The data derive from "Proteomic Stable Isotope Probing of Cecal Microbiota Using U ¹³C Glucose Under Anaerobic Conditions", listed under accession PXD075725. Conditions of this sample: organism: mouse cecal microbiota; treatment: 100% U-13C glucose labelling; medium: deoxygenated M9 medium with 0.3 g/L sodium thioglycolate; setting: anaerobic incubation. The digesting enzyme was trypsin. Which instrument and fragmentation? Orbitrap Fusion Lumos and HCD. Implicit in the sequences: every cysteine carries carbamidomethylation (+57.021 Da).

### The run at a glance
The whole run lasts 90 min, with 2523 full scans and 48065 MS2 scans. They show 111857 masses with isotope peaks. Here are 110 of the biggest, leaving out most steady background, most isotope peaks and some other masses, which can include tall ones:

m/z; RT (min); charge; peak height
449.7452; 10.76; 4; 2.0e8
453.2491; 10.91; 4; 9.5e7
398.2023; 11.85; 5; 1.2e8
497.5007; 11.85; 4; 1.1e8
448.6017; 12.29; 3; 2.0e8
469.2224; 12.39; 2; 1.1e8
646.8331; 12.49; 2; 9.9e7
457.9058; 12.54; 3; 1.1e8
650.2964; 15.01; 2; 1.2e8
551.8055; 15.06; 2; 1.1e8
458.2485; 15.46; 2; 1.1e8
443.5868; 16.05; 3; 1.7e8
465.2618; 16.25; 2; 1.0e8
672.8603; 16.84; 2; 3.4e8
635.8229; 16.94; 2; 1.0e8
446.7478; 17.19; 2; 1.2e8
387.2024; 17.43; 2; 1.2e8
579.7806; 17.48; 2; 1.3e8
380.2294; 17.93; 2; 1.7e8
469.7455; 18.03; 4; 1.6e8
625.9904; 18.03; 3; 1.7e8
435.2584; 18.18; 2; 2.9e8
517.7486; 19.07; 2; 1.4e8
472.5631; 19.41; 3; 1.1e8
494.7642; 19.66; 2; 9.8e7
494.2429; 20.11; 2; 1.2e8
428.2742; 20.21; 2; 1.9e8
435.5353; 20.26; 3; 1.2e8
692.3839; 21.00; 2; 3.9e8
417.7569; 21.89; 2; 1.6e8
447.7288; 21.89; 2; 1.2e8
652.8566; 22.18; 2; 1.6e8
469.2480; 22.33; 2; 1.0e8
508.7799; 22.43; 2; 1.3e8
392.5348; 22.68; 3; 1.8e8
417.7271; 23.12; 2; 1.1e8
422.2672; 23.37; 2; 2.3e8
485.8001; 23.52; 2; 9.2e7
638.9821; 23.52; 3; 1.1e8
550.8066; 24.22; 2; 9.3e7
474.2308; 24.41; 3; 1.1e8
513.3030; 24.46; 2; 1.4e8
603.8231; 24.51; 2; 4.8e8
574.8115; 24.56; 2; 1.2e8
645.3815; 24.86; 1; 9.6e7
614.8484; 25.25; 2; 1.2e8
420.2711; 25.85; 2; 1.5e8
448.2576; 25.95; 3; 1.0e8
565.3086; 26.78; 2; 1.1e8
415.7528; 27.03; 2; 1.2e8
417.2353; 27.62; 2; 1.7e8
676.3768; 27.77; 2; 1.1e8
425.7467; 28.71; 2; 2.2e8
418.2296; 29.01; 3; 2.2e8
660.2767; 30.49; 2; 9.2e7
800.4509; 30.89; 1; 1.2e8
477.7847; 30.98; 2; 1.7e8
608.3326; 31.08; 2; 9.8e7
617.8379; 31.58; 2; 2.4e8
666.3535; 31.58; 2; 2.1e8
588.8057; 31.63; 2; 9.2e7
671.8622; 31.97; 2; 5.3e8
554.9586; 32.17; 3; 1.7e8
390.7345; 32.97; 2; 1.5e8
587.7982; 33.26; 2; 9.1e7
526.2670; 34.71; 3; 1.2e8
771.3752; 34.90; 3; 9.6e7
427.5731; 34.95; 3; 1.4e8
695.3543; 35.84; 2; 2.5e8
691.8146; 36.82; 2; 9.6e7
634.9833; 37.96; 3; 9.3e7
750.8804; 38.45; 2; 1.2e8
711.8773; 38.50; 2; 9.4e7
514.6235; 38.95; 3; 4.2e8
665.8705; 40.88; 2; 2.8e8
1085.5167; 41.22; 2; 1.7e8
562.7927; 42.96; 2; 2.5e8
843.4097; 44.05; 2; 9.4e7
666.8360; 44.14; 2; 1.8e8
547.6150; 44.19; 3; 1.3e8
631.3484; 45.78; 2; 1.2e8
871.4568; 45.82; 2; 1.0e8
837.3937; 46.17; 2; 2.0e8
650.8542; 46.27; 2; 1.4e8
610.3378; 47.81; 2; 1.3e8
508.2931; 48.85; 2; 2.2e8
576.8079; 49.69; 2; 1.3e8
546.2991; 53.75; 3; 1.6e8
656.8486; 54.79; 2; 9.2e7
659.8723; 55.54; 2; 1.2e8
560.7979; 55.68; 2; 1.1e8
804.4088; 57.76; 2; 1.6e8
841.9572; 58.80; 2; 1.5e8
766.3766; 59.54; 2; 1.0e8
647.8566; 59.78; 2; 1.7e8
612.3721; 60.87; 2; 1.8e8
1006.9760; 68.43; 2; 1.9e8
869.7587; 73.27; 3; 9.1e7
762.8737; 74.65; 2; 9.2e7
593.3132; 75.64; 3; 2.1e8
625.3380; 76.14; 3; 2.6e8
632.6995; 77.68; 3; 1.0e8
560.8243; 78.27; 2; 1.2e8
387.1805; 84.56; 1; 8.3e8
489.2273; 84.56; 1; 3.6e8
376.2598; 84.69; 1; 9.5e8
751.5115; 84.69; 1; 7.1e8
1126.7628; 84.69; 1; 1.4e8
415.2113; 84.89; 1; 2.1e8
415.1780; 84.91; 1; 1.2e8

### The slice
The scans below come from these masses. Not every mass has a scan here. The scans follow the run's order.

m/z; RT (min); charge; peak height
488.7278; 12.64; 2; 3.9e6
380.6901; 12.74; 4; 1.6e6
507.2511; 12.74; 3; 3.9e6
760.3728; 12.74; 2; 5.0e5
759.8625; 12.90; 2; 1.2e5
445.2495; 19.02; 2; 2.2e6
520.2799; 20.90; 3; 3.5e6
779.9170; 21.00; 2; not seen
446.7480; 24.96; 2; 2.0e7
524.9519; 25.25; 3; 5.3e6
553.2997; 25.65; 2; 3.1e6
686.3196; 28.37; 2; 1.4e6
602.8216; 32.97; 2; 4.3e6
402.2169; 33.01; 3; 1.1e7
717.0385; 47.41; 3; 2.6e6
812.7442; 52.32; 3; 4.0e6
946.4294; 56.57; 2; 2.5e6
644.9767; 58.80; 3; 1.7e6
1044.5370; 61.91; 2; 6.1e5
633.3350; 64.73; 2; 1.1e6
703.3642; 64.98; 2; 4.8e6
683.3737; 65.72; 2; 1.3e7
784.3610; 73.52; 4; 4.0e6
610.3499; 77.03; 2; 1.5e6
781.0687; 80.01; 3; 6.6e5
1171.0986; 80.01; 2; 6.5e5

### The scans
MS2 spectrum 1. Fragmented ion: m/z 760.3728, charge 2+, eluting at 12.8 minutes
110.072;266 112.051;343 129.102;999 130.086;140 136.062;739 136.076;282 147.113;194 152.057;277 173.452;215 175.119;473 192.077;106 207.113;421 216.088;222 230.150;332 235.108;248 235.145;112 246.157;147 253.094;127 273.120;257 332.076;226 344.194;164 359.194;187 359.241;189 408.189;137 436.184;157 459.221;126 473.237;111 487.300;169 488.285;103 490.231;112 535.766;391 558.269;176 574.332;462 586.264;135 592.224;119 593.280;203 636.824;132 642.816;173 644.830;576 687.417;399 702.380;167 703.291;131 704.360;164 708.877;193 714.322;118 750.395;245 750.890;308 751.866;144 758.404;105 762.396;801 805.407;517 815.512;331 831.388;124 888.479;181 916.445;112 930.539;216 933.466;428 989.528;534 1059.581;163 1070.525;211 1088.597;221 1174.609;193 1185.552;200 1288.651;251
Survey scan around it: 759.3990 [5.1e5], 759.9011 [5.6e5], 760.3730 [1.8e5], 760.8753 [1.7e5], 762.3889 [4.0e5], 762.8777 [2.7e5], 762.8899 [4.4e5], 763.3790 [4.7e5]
Explained peaks: {"175.119": "y1", "246.157": "y2", "359.241": "y3", "488.285": "y4", "704.360": "y6", "805.407": "y7", "933.466": "y8", "1070.525": "y9", "535.766": "y9^2", "1185.552": "y10", "593.280": "y10^2", "642.816": "y11^2", "235.108": "b2", "586.264": "b5", "714.322": "b6", "408.189": "b7^2", "916.445": "y8-NH3", "207.113": "a2", "558.269": "a5", "110.072": "immonium H", "136.076": "immonium Y"}
Peptide candidates:
1. AYVDHQTSEEIAR via the M+1 peak - 90%

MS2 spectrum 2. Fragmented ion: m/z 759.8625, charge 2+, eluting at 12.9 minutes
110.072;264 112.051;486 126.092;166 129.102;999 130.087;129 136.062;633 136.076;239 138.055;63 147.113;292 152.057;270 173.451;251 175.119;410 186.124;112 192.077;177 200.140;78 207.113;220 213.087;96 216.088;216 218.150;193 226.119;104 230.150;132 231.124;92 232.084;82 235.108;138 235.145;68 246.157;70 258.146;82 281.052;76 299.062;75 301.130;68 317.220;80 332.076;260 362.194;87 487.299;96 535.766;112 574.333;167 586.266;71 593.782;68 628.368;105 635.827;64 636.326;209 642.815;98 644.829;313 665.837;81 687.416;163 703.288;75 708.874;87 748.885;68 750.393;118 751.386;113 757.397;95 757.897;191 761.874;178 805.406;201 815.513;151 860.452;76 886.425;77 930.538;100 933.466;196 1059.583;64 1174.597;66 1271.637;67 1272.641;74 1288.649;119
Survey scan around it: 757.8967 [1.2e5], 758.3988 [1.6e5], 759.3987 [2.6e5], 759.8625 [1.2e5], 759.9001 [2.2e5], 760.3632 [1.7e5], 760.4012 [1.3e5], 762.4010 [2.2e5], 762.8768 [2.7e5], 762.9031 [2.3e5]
Explained peaks: {"175.119": "y1", "246.157": "y2", "805.406": "y7", "933.466": "y8", "535.766": "y9^2", "642.815": "y11^2", "235.108": "b2", "586.266": "b5", "207.113": "a2", "110.072": "immonium H", "136.076": "immonium Y"}
Peptide candidates:
1. AYVDHQTSEEIAR - 99%

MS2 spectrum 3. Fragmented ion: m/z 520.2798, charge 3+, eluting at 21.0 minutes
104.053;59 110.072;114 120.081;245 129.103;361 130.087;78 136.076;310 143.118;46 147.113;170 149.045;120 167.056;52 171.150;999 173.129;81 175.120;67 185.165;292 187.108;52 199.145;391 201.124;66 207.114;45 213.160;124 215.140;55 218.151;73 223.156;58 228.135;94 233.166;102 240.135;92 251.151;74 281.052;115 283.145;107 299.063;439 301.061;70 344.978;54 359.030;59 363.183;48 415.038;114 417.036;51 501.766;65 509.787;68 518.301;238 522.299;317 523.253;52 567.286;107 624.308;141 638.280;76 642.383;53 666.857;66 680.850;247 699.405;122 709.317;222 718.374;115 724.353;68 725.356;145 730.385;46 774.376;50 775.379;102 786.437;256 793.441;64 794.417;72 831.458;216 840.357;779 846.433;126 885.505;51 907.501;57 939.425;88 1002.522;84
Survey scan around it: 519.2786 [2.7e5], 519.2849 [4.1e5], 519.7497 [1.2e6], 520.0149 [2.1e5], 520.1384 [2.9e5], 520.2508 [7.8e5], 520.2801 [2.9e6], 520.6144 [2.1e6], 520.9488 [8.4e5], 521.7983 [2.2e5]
Explained peaks: {"147.113": "y1", "218.151": "y2", "846.433": "y8", "1002.522": "y10", "501.766": "y10^2", "567.286": "y11^2", "624.308": "y12^2", "213.160": "b2", "129.103": "y1-H2O", "130.087": "y1-NH3", "201.124": "y2-NH3", "185.165": "a2", "104.053": "immonium M"}
Peptide candidates:
1. IVVNMGVGEAKENAK - 90%

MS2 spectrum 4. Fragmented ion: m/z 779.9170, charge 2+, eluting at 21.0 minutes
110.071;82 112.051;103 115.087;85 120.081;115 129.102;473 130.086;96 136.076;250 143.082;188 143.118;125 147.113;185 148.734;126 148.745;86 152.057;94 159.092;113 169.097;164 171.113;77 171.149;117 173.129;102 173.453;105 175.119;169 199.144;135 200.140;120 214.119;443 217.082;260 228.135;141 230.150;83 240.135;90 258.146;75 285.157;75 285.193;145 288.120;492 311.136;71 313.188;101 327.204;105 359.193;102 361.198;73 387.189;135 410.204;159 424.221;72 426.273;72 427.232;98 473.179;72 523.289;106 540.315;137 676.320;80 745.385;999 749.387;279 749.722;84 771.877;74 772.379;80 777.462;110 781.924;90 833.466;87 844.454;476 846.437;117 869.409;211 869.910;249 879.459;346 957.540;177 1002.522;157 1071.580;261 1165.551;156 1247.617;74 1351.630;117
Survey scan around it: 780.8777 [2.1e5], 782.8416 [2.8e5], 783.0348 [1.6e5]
Same neutral mass as scan 3, at another charge and at about the same time. The peaks in common include scan 3's y1, y8 and y10.
Explained peaks: {"147.113": "y1", "846.437": "y8", "1002.522": "y10", "1247.617": "y12", "426.273": "b4", "129.102": "y1-H2O", "130.086": "y1-NH3", "200.140": "y2-H2O", "772.379": "y7-NH3"}
Peptide candidates:
1. IVVNMGVGEAKENAK - 90%

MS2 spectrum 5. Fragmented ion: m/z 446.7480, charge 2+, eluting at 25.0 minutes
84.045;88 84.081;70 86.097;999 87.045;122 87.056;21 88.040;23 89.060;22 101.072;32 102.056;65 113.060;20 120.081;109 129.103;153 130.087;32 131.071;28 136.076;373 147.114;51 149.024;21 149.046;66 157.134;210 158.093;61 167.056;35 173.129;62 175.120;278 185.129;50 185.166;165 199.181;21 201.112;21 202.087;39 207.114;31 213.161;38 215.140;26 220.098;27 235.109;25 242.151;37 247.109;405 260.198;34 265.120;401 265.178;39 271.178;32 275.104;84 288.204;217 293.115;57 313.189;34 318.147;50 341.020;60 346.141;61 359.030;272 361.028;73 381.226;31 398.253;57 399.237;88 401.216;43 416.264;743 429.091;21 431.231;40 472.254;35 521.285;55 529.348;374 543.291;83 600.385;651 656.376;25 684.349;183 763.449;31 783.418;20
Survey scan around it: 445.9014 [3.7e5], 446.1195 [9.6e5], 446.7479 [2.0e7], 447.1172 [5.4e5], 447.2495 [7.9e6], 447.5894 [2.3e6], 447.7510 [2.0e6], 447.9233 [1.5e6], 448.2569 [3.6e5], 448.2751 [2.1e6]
Explained peaks: {"175.120": "y1", "288.204": "y2", "416.264": "y3", "529.348": "y4", "265.178": "y4^2", "600.385": "y5", "763.449": "y6", "293.115": "b2", "158.093": "y1-NH3", "271.178": "y2-NH3", "398.253": "y3-H2O", "399.237": "y3-NH3", "275.104": "b2-H2O", "346.141": "b3-H2O", "102.056": "a1", "265.120": "a2", "157.134": "int AL-CO", "185.129": "int AL", "207.114": "int YA-CO", "235.109": "int YA", "242.151": "int LQ", "313.189": "int ALQ", "84.045": "immonium E-H2O", "86.097": "immonium L/I", "101.072": "immonium Q", "136.076": "immonium Y"}
Peptide candidates:
1. EYALQLR - 50%
2. EYAIQIR - 50%

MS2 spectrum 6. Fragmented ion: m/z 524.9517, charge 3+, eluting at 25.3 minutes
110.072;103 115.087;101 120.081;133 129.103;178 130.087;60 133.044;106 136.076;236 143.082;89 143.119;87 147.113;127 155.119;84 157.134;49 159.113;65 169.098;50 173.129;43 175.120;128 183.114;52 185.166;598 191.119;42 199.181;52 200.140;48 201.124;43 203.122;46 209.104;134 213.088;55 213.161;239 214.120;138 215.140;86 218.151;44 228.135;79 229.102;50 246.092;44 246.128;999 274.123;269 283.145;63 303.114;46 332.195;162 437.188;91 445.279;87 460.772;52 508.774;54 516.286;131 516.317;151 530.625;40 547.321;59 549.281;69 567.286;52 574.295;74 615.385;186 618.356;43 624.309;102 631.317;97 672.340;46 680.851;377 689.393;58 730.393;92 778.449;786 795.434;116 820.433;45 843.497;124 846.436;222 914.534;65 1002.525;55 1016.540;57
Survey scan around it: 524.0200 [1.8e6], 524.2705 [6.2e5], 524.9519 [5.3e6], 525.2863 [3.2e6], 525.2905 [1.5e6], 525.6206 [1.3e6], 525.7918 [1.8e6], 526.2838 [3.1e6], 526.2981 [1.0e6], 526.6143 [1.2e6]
Explained peaks: {"147.113": "y1", "218.151": "y2", "332.195": "y3", "846.436": "y8", "1016.540": "y10", "508.774": "y10^2", "574.295": "y11^2", "631.317": "y12^2", "680.851": "y13^2", "730.393": "y14^2", "213.161": "b2", "129.103": "y1-H2O", "130.087": "y1-NH3", "200.140": "y2-H2O", "201.124": "y2-NH3", "672.340": "y13-NH3^2", "185.166": "a2", "228.135": "int GIG", "303.114": "int NMG"}
Peptide candidates:
1. IVVNMGIGEAKENAK - 85%
2. none of these - 15%

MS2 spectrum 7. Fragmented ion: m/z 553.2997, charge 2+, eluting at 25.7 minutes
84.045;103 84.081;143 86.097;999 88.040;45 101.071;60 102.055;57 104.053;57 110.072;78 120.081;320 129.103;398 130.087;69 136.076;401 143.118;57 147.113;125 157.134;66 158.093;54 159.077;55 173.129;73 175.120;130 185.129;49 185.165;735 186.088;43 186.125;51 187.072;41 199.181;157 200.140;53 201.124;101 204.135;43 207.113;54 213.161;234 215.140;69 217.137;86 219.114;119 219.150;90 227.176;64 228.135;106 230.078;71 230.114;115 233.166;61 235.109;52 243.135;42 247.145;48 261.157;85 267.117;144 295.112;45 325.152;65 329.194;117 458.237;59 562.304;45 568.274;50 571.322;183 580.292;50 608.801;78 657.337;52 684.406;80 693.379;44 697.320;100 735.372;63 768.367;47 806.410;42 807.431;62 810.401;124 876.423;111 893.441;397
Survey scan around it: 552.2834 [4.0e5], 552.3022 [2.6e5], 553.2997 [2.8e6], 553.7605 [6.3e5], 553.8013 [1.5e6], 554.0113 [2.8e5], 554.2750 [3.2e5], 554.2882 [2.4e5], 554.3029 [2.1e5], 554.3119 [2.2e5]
Explained peaks: {"147.113": "y1", "261.157": "y2", "735.372": "y6", "806.410": "y7", "893.441": "y8", "213.161": "b2", "129.103": "y1-H2O", "130.087": "y1-NH3", "876.423": "y8-NH3", "185.165": "a2", "84.045": "immonium E-H2O", "84.081": "immonium K-NH3", "86.097": "immonium L/I", "102.055": "immonium E", "104.053": "immonium M"}
Peptide candidates:
1. LVSATEMINK - 99%

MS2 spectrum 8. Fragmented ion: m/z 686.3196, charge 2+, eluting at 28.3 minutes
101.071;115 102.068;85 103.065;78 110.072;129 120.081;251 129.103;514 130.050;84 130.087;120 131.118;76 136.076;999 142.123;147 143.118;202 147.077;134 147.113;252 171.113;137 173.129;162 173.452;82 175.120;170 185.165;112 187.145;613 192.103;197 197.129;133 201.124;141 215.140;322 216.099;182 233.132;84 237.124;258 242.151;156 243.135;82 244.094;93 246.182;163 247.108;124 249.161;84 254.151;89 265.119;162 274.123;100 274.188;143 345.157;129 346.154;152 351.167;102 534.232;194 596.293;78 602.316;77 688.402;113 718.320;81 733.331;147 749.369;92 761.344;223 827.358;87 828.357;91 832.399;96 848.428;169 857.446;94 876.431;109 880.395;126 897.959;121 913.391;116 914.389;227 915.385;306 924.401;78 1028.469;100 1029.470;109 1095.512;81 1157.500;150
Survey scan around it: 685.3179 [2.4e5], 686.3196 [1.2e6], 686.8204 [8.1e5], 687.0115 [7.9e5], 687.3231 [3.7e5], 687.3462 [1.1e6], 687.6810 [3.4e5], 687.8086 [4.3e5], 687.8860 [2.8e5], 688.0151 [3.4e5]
Explained peaks: {"147.077": "y1", "534.232": "y4", "733.331": "y6", "880.395": "y7", "1157.500": "y10", "215.140": "b2", "130.050": "y1-NH3", "216.099": "y2-H2O", "197.129": "b2-H2O", "254.151": "b3-H2O", "187.145": "a2", "101.071": "immonium Q", "110.072": "immonium H", "120.081": "immonium F", "136.076": "immonium Y"}
Peptide candidates:
1. ITGGYFAQHYSQ - 85%
2. none of these - 15%

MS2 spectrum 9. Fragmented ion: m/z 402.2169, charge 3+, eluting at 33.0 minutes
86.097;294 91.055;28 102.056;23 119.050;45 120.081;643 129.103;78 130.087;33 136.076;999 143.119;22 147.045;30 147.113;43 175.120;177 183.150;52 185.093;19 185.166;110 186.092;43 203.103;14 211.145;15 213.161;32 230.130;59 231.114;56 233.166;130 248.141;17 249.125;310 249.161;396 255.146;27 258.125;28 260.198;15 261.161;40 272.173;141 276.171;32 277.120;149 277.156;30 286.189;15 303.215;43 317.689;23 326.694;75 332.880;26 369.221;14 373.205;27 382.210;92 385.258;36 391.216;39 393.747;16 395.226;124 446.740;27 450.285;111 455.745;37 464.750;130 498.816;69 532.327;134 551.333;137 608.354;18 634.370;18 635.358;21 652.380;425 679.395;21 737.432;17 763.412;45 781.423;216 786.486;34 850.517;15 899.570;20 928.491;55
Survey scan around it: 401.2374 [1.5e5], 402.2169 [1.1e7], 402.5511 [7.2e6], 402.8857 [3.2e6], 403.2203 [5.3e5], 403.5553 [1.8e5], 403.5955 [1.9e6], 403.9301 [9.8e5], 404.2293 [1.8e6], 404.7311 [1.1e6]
Explained peaks: {"175.120": "y1", "303.215": "y2", "450.285": "y3", "551.333": "y4", "276.171": "y4^2", "652.380": "y5", "326.694": "y5^2", "781.423": "y6", "391.216": "y6^2", "928.491": "y7", "464.750": "y7^2", "277.156": "b2", "286.189": "y2-NH3", "634.370": "y5-H2O", "635.358": "y5-NH3", "317.689": "y5-H2O^2", "763.412": "y6-H2O", "382.210": "y6-H2O^2", "455.745": "y7-H2O^2", "249.161": "a2", "185.093": "int TT-H2O", "203.103": "int TT", "231.114": "int TF-H2O", "233.166": "int IF-CO", "249.125": "int TF", "261.161": "int IF", "277.120": "int FE", "86.097": "immonium L/I", "102.056": "immonium E", "120.081": "immonium F", "136.076": "immonium Y"}
Peptide candidates:
1. YIFETTFKR - 99%

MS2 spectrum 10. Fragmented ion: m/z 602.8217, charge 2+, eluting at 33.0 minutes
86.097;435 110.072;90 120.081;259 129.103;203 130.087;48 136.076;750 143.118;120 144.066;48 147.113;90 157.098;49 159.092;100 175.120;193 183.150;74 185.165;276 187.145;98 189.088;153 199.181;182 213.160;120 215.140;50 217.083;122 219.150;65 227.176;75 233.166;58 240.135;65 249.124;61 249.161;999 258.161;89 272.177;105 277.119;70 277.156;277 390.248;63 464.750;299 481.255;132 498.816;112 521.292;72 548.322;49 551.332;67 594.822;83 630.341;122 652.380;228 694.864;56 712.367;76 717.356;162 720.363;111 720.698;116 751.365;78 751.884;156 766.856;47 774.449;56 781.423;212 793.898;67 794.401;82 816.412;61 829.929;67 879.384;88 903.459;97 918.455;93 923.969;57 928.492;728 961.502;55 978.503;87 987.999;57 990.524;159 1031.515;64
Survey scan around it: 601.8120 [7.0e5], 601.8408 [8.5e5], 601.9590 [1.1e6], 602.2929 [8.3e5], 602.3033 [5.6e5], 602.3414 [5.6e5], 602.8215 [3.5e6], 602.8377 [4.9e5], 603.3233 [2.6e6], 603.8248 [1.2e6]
The same neutral mass as scan 9, at another charge and at about the same time. Shared peaks include scan 9's b2, y1, y4, y5, y6, y7 and y7^2.
Explained peaks: {"175.120": "y1", "551.332": "y4", "652.380": "y5", "781.423": "y6", "928.492": "y7", "464.750": "y7^2", "521.292": "y8^2", "277.156": "b2", "249.161": "a2", "249.124": "int TF", "277.119": "int FE", "86.097": "immonium L/I", "120.081": "immonium F", "136.076": "immonium Y"}
Peptide candidates:
1. YIFETTFKR - 99%

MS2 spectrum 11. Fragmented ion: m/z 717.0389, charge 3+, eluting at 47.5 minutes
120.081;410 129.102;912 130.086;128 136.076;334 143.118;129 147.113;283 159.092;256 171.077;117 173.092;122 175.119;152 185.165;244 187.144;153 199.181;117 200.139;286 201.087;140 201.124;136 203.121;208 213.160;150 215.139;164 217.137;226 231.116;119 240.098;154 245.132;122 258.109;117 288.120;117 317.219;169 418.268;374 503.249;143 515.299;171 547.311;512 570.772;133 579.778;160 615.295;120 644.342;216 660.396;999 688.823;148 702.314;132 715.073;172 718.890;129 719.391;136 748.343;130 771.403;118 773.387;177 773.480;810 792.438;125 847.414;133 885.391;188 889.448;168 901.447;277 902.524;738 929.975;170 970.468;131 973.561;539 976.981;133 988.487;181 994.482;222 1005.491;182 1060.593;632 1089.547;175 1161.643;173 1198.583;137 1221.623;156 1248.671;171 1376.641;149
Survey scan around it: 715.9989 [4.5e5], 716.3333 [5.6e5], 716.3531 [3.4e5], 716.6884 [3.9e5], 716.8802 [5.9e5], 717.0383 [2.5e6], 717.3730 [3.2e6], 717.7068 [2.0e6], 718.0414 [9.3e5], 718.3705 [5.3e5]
Explained peaks: {"147.113": "y1", "317.219": "y3", "418.268": "y4", "547.311": "y5", "660.396": "y6", "773.480": "y7", "902.524": "y8", "973.561": "y9", "1060.593": "y10", "1161.643": "y11", "1248.671": "y12", "200.139": "b2", "515.299": "b5", "644.342": "b6", "773.387": "b7", "901.447": "b8", "1376.641": "b13", "688.823": "b13^2", "129.102": "y1-H2O", "130.086": "y1-NH3", "201.124": "y4-NH3^2", "970.468": "b9-H2O", "579.778": "b11-H2O^2", "615.295": "b12-H2O^2", "173.092": "int AE-CO", "201.087": "int AE", "240.098": "int EQ-H2O", "258.109": "int EQ", "288.120": "int SAE", "702.314": "int PAFEEQ", "120.081": "immonium F"}
Peptide candidates:
1. KAPAFEEQSTSAEILETGIK - 99%

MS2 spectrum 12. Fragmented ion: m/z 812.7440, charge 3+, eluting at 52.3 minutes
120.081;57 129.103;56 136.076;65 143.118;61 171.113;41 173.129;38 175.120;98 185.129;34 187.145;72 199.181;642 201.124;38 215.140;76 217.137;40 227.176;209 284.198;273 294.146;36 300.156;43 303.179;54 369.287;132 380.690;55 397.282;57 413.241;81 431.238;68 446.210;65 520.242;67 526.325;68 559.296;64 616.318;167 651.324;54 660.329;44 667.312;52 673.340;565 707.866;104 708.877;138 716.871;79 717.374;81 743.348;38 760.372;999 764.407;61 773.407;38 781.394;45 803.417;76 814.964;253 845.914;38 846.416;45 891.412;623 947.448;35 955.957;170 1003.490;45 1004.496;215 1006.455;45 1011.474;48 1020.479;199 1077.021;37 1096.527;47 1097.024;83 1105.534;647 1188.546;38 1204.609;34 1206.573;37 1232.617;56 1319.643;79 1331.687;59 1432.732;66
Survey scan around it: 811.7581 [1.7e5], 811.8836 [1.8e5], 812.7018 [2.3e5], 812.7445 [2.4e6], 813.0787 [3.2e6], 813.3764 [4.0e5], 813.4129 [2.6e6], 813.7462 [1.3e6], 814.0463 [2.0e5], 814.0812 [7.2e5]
Explained peaks: {"175.120": "y1", "303.179": "y2", "431.238": "y3", "559.296": "y4", "616.318": "y5", "673.340": "y6", "760.372": "y7", "380.690": "y7^2", "891.412": "y8", "446.210": "y8^2", "1004.496": "y9", "1204.609": "y11", "1319.643": "y12", "660.329": "y12^2", "781.394": "y14^2", "845.914": "y15^2", "955.957": "y17^2", "1020.479": "y18^2", "1077.021": "y19^2", "227.176": "b2", "284.198": "b3", "397.282": "b4", "526.325": "b5", "1232.617": "b11", "1331.687": "b12", "1432.732": "b13", "716.871": "b13^2", "773.407": "b14^2", "743.348": "y7-NH3", "651.324": "y12-H2O^2", "947.448": "y17-NH3^2", "1011.474": "y18-H2O^2", "1096.527": "y20-H2O^2", "1097.024": "y20-NH3^2", "707.866": "b13-H2O^2", "764.407": "b14-H2O^2", "199.181": "a2", "369.287": "a4", "143.118": "int IG-CO", "171.113": "int IG", "173.129": "int VT-CO", "187.145": "int TL-CO", "201.124": "int VT", "215.140": "int TL", "300.156": "int GLE", "413.241": "int IGLE", "136.076": "immonium Y", "717.374": "b13^2 13C", "846.416": "y15^2 13C"}
Peptide candidates:
1. LIGLEGYENKDVTLMSGGQQQR - 99%

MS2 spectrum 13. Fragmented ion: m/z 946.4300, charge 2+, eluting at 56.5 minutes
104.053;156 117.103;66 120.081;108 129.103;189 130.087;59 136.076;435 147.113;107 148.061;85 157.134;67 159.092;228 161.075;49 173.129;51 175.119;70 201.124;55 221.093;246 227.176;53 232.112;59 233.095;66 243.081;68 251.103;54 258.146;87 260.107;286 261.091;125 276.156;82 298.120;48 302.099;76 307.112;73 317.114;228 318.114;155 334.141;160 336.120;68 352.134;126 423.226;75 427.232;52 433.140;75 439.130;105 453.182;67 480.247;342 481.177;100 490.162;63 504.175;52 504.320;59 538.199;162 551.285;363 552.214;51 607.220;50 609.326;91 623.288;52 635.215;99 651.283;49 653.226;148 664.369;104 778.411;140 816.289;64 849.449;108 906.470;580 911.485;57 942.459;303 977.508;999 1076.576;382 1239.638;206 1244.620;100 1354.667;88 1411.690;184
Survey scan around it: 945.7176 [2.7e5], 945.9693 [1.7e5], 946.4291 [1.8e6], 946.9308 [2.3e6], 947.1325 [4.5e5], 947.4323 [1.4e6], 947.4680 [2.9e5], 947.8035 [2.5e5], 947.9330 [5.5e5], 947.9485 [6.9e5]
Explained peaks: {"147.113": "y1", "276.156": "y2", "423.226": "y3", "480.247": "y4", "551.285": "y5", "664.369": "y6", "778.411": "y7", "849.449": "y8", "906.470": "y9", "977.508": "y10", "1076.576": "y11", "1239.638": "y12", "1354.667": "y13", "1411.690": "y14", "221.093": "b2", "352.134": "b3", "481.177": "b4", "538.199": "b5", "653.226": "b6", "816.289": "b7", "129.103": "y1-H2O", "130.087": "y1-NH3", "258.146": "y2-H2O", "635.215": "b6-H2O", "453.182": "a4", "233.095": "int ME-CO", "243.081": "int ME-H2O", "261.091": "int ME", "302.099": "int EGD", "318.114": "int GME", "334.141": "int GFE", "336.120": "int GDY", "433.140": "int MEGD", "104.053": "immonium M", "120.081": "immonium F", "136.076": "immonium Y"}
Peptide candidates:
1. YGMEGDYVAGANIAGFEK - 99%

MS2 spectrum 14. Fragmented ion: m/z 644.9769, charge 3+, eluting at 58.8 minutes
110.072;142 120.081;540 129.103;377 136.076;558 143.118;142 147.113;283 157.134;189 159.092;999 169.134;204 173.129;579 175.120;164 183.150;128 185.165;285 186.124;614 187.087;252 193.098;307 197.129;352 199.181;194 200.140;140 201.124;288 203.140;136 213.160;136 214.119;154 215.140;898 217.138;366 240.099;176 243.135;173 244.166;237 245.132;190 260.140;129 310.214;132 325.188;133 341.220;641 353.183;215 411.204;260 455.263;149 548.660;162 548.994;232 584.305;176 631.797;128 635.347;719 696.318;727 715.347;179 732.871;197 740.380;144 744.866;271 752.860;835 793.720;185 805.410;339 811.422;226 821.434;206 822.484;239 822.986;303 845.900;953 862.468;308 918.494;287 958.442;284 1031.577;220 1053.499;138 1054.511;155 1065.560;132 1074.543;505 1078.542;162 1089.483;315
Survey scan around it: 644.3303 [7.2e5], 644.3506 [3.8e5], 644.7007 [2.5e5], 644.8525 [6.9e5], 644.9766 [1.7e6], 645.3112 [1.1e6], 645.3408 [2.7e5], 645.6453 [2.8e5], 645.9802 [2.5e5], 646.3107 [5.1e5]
Explained peaks: {"147.113": "y1", "244.166": "y2", "341.220": "y3", "455.263": "y4", "584.305": "y5", "715.347": "y6", "631.797": "y10^2", "696.318": "y11^2", "752.860": "y12^2", "845.900": "y13^2", "243.135": "b2", "129.103": "y1-H2O", "411.204": "b3-H2O", "1053.499": "b8-H2O", "215.140": "a2", "120.081": "immonium F", "159.092": "immonium W", "1054.511": "b8-H2O 13C"}
Peptide candidates:
1. ELWIEREDFMENPPK - 99%

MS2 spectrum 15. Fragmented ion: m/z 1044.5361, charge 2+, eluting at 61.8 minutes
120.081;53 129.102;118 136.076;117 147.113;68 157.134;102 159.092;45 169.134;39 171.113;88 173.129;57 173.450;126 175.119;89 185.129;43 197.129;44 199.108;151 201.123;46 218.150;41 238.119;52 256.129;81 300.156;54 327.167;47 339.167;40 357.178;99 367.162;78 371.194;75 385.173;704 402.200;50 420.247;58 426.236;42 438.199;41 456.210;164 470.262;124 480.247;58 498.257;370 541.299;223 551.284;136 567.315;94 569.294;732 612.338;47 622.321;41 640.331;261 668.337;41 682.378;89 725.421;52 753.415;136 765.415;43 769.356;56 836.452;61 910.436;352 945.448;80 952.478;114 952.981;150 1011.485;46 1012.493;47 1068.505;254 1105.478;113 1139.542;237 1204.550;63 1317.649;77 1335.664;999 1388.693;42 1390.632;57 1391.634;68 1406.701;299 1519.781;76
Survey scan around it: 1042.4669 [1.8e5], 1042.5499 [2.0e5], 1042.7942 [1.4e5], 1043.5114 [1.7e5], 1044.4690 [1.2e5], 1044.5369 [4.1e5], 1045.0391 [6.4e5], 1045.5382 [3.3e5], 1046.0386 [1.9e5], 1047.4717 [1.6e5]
Explained peaks: {"147.113": "y1", "218.150": "y2", "420.247": "y4", "567.315": "y5", "910.436": "y8", "1011.485": "y9", "1068.505": "y10", "1139.542": "y11", "1335.664": "y13", "668.337": "y13^2", "1406.701": "y14", "1519.781": "y15", "952.478": "y19^2", "185.129": "b2", "569.294": "b6", "682.378": "b7", "753.415": "b8", "129.102": "y1-H2O", "201.123": "y2-NH3", "1317.649": "y13-H2O", "1388.693": "y14-H2O", "551.284": "b6-H2O", "157.134": "a2", "541.299": "a6", "725.421": "a8", "169.134": "int PV-CO", "171.113": "int VA", "197.129": "int PV", "199.108": "int PT", "238.119": "int PTG-H2O", "256.129": "int PTG", "300.156": "int GEI", "327.167": "int AGTP", "371.194": "int GEIA", "385.173": "int PTGE", "426.236": "int PVAGT", "498.257": "int PTGEI", "120.081": "immonium F", "952.981": "y19^2 13C", "1012.493": "y9 13C"}
Peptide candidates:
1. AIPTGEIAPVAGTPMDFTTAK - 99%

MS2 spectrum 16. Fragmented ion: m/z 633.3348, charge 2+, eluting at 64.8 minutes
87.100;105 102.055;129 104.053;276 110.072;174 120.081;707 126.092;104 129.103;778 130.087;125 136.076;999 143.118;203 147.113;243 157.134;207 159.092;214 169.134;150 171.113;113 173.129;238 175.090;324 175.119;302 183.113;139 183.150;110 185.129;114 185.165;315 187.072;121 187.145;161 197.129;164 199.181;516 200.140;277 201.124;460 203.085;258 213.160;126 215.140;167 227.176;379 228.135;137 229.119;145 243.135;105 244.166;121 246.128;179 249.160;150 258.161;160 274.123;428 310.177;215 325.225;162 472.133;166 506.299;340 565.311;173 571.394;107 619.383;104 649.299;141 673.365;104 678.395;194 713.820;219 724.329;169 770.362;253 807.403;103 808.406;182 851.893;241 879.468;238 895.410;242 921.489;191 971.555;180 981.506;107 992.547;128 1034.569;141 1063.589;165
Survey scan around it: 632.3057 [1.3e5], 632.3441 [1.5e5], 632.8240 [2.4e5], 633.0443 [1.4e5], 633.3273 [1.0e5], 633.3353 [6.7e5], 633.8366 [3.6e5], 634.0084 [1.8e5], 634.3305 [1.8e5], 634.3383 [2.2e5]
Explained peaks: {"310.177": "y2", "506.299": "y4", "619.383": "y5", "879.468": "y7", "992.547": "y8", "1063.589": "y9", "203.085": "b2", "274.123": "b3", "175.090": "a2", "246.128": "a3", "325.225": "int PVK", "102.055": "immonium E", "104.053": "immonium M", "136.076": "immonium Y"}
Peptide candidates:
1. MAALMELPVKY - 99%

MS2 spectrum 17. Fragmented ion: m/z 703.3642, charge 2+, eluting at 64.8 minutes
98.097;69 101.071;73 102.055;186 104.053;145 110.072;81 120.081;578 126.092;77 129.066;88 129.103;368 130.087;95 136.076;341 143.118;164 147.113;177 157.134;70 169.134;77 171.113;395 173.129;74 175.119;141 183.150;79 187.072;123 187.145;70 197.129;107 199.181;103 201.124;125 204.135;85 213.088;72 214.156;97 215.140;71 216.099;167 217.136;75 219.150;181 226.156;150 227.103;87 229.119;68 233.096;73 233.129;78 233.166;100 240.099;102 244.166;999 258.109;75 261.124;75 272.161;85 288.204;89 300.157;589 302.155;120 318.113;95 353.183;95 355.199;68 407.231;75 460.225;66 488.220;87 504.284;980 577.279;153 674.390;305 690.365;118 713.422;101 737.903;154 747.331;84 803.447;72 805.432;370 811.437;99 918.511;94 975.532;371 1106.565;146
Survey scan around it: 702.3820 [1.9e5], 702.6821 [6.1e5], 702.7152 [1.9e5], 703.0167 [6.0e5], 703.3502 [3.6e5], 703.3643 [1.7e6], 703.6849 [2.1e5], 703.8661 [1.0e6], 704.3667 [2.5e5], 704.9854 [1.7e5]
Explained peaks: {"147.113": "y1", "244.166": "y2", "407.231": "y3", "504.284": "y4", "674.390": "y6", "805.432": "y7", "918.511": "y8", "975.532": "y9", "171.113": "b2", "300.157": "b3", "488.220": "b5", "129.103": "y1-H2O", "130.087": "y1-NH3", "226.156": "y2-H2O", "143.118": "a2", "272.161": "a3", "460.225": "a5", "187.072": "int GE", "233.129": "int PY-CO", "261.124": "int PY", "302.155": "int MGL", "318.113": "int GEM", "102.055": "immonium E", "104.053": "immonium M", "136.076": "immonium Y"}
Peptide candidates:
1. LGEMGLMGIPYPK - 99%

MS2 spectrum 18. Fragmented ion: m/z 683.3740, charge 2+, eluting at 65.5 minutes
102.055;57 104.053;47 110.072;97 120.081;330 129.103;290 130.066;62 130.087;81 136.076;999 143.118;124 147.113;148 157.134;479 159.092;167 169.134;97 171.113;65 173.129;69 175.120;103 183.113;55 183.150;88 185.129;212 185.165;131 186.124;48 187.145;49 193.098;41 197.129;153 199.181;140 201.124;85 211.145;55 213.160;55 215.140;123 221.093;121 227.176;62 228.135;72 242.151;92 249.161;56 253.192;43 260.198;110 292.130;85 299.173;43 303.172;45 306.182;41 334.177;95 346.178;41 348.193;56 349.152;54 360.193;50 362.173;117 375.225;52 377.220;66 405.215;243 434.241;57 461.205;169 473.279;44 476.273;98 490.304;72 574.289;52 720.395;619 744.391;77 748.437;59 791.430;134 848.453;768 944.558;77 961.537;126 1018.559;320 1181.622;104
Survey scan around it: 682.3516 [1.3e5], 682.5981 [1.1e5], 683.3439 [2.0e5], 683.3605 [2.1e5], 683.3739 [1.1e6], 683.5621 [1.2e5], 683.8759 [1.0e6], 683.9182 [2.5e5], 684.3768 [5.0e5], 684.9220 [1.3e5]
Explained peaks: {"147.113": "y1", "260.198": "y2", "375.225": "y3", "476.273": "y4", "720.395": "y6", "791.430": "y7", "848.453": "y8", "961.537": "y9", "1018.559": "y10", "1181.622": "y11", "185.129": "b2", "348.193": "b3", "405.215": "b4", "129.103": "y1-H2O", "130.087": "y1-NH3", "157.134": "a2", "377.220": "a4", "143.118": "int GI-CO", "171.113": "int GI", "193.098": "int YG-CO", "221.093": "int YG", "228.135": "int GIG", "242.151": "int IGA", "299.173": "int GIGA", "334.177": "int LYG", "346.178": "int PFT", "461.205": "int PFTD", "574.289": "int PFTDL", "120.081": "immonium F", "136.076": "immonium Y"}
Peptide candidates:
1. ALYGIGAPFTDLK - 99%

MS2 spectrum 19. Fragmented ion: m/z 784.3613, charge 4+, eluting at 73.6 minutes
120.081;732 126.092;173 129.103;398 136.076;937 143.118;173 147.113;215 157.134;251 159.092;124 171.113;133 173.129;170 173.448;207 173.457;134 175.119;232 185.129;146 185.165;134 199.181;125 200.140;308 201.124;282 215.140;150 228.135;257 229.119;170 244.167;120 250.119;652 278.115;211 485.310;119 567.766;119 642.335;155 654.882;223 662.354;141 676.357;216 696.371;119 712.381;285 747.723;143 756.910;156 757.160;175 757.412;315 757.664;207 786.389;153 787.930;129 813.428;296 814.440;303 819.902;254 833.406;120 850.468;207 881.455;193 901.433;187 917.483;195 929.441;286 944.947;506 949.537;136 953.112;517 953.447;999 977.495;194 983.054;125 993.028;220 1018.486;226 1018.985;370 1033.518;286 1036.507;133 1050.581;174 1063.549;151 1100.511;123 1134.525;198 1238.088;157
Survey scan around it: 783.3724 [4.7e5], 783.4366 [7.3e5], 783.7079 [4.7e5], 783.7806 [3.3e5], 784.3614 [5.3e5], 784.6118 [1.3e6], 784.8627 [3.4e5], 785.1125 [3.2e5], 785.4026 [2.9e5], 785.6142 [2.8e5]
Explained peaks: {"175.119": "y1", "819.902": "y14^2", "901.433": "y15^2", "944.947": "y16^2", "1018.486": "y17^2", "1238.088": "y21^2", "929.441": "y24^3", "953.112": "y25^3", "278.115": "b2", "250.119": "a2", "120.081": "immonium F", "136.076": "immonium Y", "953.447": "y25^3 13C", "1018.985": "y17^2 13C"}
Peptide candidates:
1. NYASSHPENVFSYGNDRFVEIADEAFR - 90%

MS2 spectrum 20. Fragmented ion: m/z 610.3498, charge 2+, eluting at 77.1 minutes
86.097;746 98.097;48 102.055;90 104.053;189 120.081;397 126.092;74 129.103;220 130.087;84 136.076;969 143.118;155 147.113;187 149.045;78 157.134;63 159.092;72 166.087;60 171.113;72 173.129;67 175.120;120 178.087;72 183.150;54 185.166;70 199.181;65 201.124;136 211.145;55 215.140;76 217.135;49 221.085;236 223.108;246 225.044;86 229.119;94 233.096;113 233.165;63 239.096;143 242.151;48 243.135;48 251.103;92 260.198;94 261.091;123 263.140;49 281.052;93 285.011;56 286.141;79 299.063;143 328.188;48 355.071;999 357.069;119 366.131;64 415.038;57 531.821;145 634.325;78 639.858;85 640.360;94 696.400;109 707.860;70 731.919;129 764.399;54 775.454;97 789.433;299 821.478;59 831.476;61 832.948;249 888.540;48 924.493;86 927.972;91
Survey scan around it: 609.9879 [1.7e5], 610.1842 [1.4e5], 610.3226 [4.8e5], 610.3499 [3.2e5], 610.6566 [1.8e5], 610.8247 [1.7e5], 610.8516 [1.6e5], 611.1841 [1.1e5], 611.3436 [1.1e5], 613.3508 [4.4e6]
Explained peaks: {"147.113": "y1", "821.478": "y7", "171.113": "b2", "286.141": "b3", "129.103": "y1-H2O", "130.087": "y1-NH3", "143.118": "a2", "86.097": "immonium L/I", "120.081": "immonium F"}
Peptide candidates:
1. GLDLFLDSLVK - 45%
2. none of these - 55%

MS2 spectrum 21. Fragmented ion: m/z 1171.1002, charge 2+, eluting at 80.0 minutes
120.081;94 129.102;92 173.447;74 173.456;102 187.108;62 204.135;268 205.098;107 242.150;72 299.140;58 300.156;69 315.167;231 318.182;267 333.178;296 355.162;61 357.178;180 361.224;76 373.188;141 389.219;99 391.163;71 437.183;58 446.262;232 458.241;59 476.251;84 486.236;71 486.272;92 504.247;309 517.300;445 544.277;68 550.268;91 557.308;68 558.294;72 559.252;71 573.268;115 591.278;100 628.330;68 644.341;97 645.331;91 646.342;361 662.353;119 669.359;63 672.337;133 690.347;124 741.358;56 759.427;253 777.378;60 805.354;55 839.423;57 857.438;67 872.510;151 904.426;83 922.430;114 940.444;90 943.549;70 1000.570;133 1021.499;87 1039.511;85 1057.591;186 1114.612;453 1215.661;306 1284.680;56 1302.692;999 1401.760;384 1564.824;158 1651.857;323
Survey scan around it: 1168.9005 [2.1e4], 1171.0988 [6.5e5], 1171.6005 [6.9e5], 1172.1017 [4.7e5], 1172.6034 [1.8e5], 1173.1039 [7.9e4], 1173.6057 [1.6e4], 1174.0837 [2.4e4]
Explained peaks: {"204.135": "y2", "333.178": "y3", "446.262": "y4", "517.300": "y5", "646.342": "y6", "759.427": "y7", "872.510": "y8", "943.549": "y9", "1000.570": "y10", "1057.591": "y11", "1114.612": "y12", "1215.661": "y13", "1302.692": "y14", "1401.760": "y15", "1564.824": "y16", "1651.857": "y17", "205.098": "b2", "318.182": "b3", "389.219": "b4", "504.247": "b5", "591.278": "b6", "690.347": "b7", "777.378": "b8", "940.444": "b9", "1039.511": "b10", "129.102": "y1-H2O", "187.108": "y2-NH3", "315.167": "y3-H2O", "628.330": "y6-H2O", "1284.680": "y14-H2O", "486.236": "b5-H2O", "573.268": "b6-H2O", "672.337": "b7-H2O", "922.430": "b9-H2O", "1021.499": "b10-H2O", "361.224": "a4", "476.251": "a5", "662.353": "a7", "242.150": "int GLA", "300.156": "int LAD", "357.178": "int GLAD", "120.081": "immonium F"}
Peptide candidates:
1. FGLADSVSYVSTGGGALLEAIEGK - 99%

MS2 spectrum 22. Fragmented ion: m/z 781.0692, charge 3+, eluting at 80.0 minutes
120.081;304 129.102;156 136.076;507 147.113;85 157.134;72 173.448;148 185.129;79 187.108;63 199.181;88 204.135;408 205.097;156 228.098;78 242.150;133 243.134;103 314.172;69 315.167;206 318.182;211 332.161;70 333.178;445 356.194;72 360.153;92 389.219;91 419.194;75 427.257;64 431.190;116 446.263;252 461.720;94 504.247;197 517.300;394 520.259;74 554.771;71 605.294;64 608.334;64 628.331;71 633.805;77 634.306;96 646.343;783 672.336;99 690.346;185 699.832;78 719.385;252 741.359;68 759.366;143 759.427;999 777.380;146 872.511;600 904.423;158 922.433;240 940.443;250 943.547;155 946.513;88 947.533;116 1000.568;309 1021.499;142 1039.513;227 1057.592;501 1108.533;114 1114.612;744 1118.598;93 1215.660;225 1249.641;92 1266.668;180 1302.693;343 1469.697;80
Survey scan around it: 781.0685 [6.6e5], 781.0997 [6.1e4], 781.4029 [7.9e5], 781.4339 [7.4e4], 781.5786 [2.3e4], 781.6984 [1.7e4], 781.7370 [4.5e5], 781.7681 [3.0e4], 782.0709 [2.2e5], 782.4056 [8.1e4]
The same neutral mass as scan 21, at another charge and at about the same time. Recurring here: that scan's y7, y8, y9, y10, y11, y12, y13 and y14.
Explained peaks: {"147.113": "y1", "204.135": "y2", "333.178": "y3", "446.263": "y4", "517.300": "y5", "646.343": "y6", "759.427": "y7", "872.511": "y8", "943.547": "y9", "1000.568": "y10", "1057.592": "y11", "1114.612": "y12", "1215.660": "y13", "608.334": "y13^2", "1302.693": "y14", "205.097": "b2", "318.182": "b3", "389.219": "b4", "504.247": "b5", "690.346": "b7", "777.380": "b8", "940.443": "b9", "1039.513": "b10", "1469.697": "b16", "129.102": "y1-H2O", "187.108": "y2-NH3", "315.167": "y3-H2O", "628.331": "y6-H2O", "672.336": "b7-H2O", "759.366": "b8-H2O", "922.433": "b9-H2O", "1021.499": "b10-H2O", "1108.533": "b11-H2O", "157.134": "int LA-CO", "185.129": "int LA", "242.150": "int GLA", "243.134": "int LE", "314.172": "int LEA", "427.257": "int ALLE", "120.081": "immonium F", "136.076": "immonium Y"}
Peptide candidates:
1. FGLADSVSYVSTGGGALLEAIEGK - 99%

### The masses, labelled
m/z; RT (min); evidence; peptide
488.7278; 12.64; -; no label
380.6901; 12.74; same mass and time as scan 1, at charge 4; AYVDHQTSEEIAR via the M+1 peak
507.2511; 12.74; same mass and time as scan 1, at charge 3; AYVDHQTSEEIAR via the M+1 peak
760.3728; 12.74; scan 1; AYVDHQTSEEIAR via the M+1 peak
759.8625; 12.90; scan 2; AYVDHQTSEEIAR
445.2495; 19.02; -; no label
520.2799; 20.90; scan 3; IVVNMGVGEAKENAK
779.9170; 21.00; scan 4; IVVNMGVGEAKENAK
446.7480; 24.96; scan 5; EYALQLR (I or L uncertain)
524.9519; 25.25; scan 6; IVVNMGIGEAKENAK
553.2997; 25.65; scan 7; LVSATEMINK
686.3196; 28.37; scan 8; ITGGYFAQHYSQ
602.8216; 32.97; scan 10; YIFETTFKR
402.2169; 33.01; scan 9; YIFETTFKR
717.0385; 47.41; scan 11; KAPAFEEQSTSAEILETGIK
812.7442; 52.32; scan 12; LIGLEGYENKDVTLMSGGQQQR
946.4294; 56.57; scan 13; YGMEGDYVAGANIAGFEK
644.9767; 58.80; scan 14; ELWIEREDFMENPPK
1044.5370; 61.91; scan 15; AIPTGEIAPVAGTPMDFTTAK
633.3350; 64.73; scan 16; MAALMELPVKY
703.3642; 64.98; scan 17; LGEMGLMGIPYPK
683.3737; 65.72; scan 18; ALYGIGAPFTDLK
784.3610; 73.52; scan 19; NYASSHPENVFSYGNDRFVEIADEAFR
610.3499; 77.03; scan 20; GLDLFLDSLVK (only a guess)
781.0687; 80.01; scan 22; FGLADSVSYVSTGGGALLEAIEGK
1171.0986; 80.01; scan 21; FGLADSVSYVSTGGGALLEAIEGK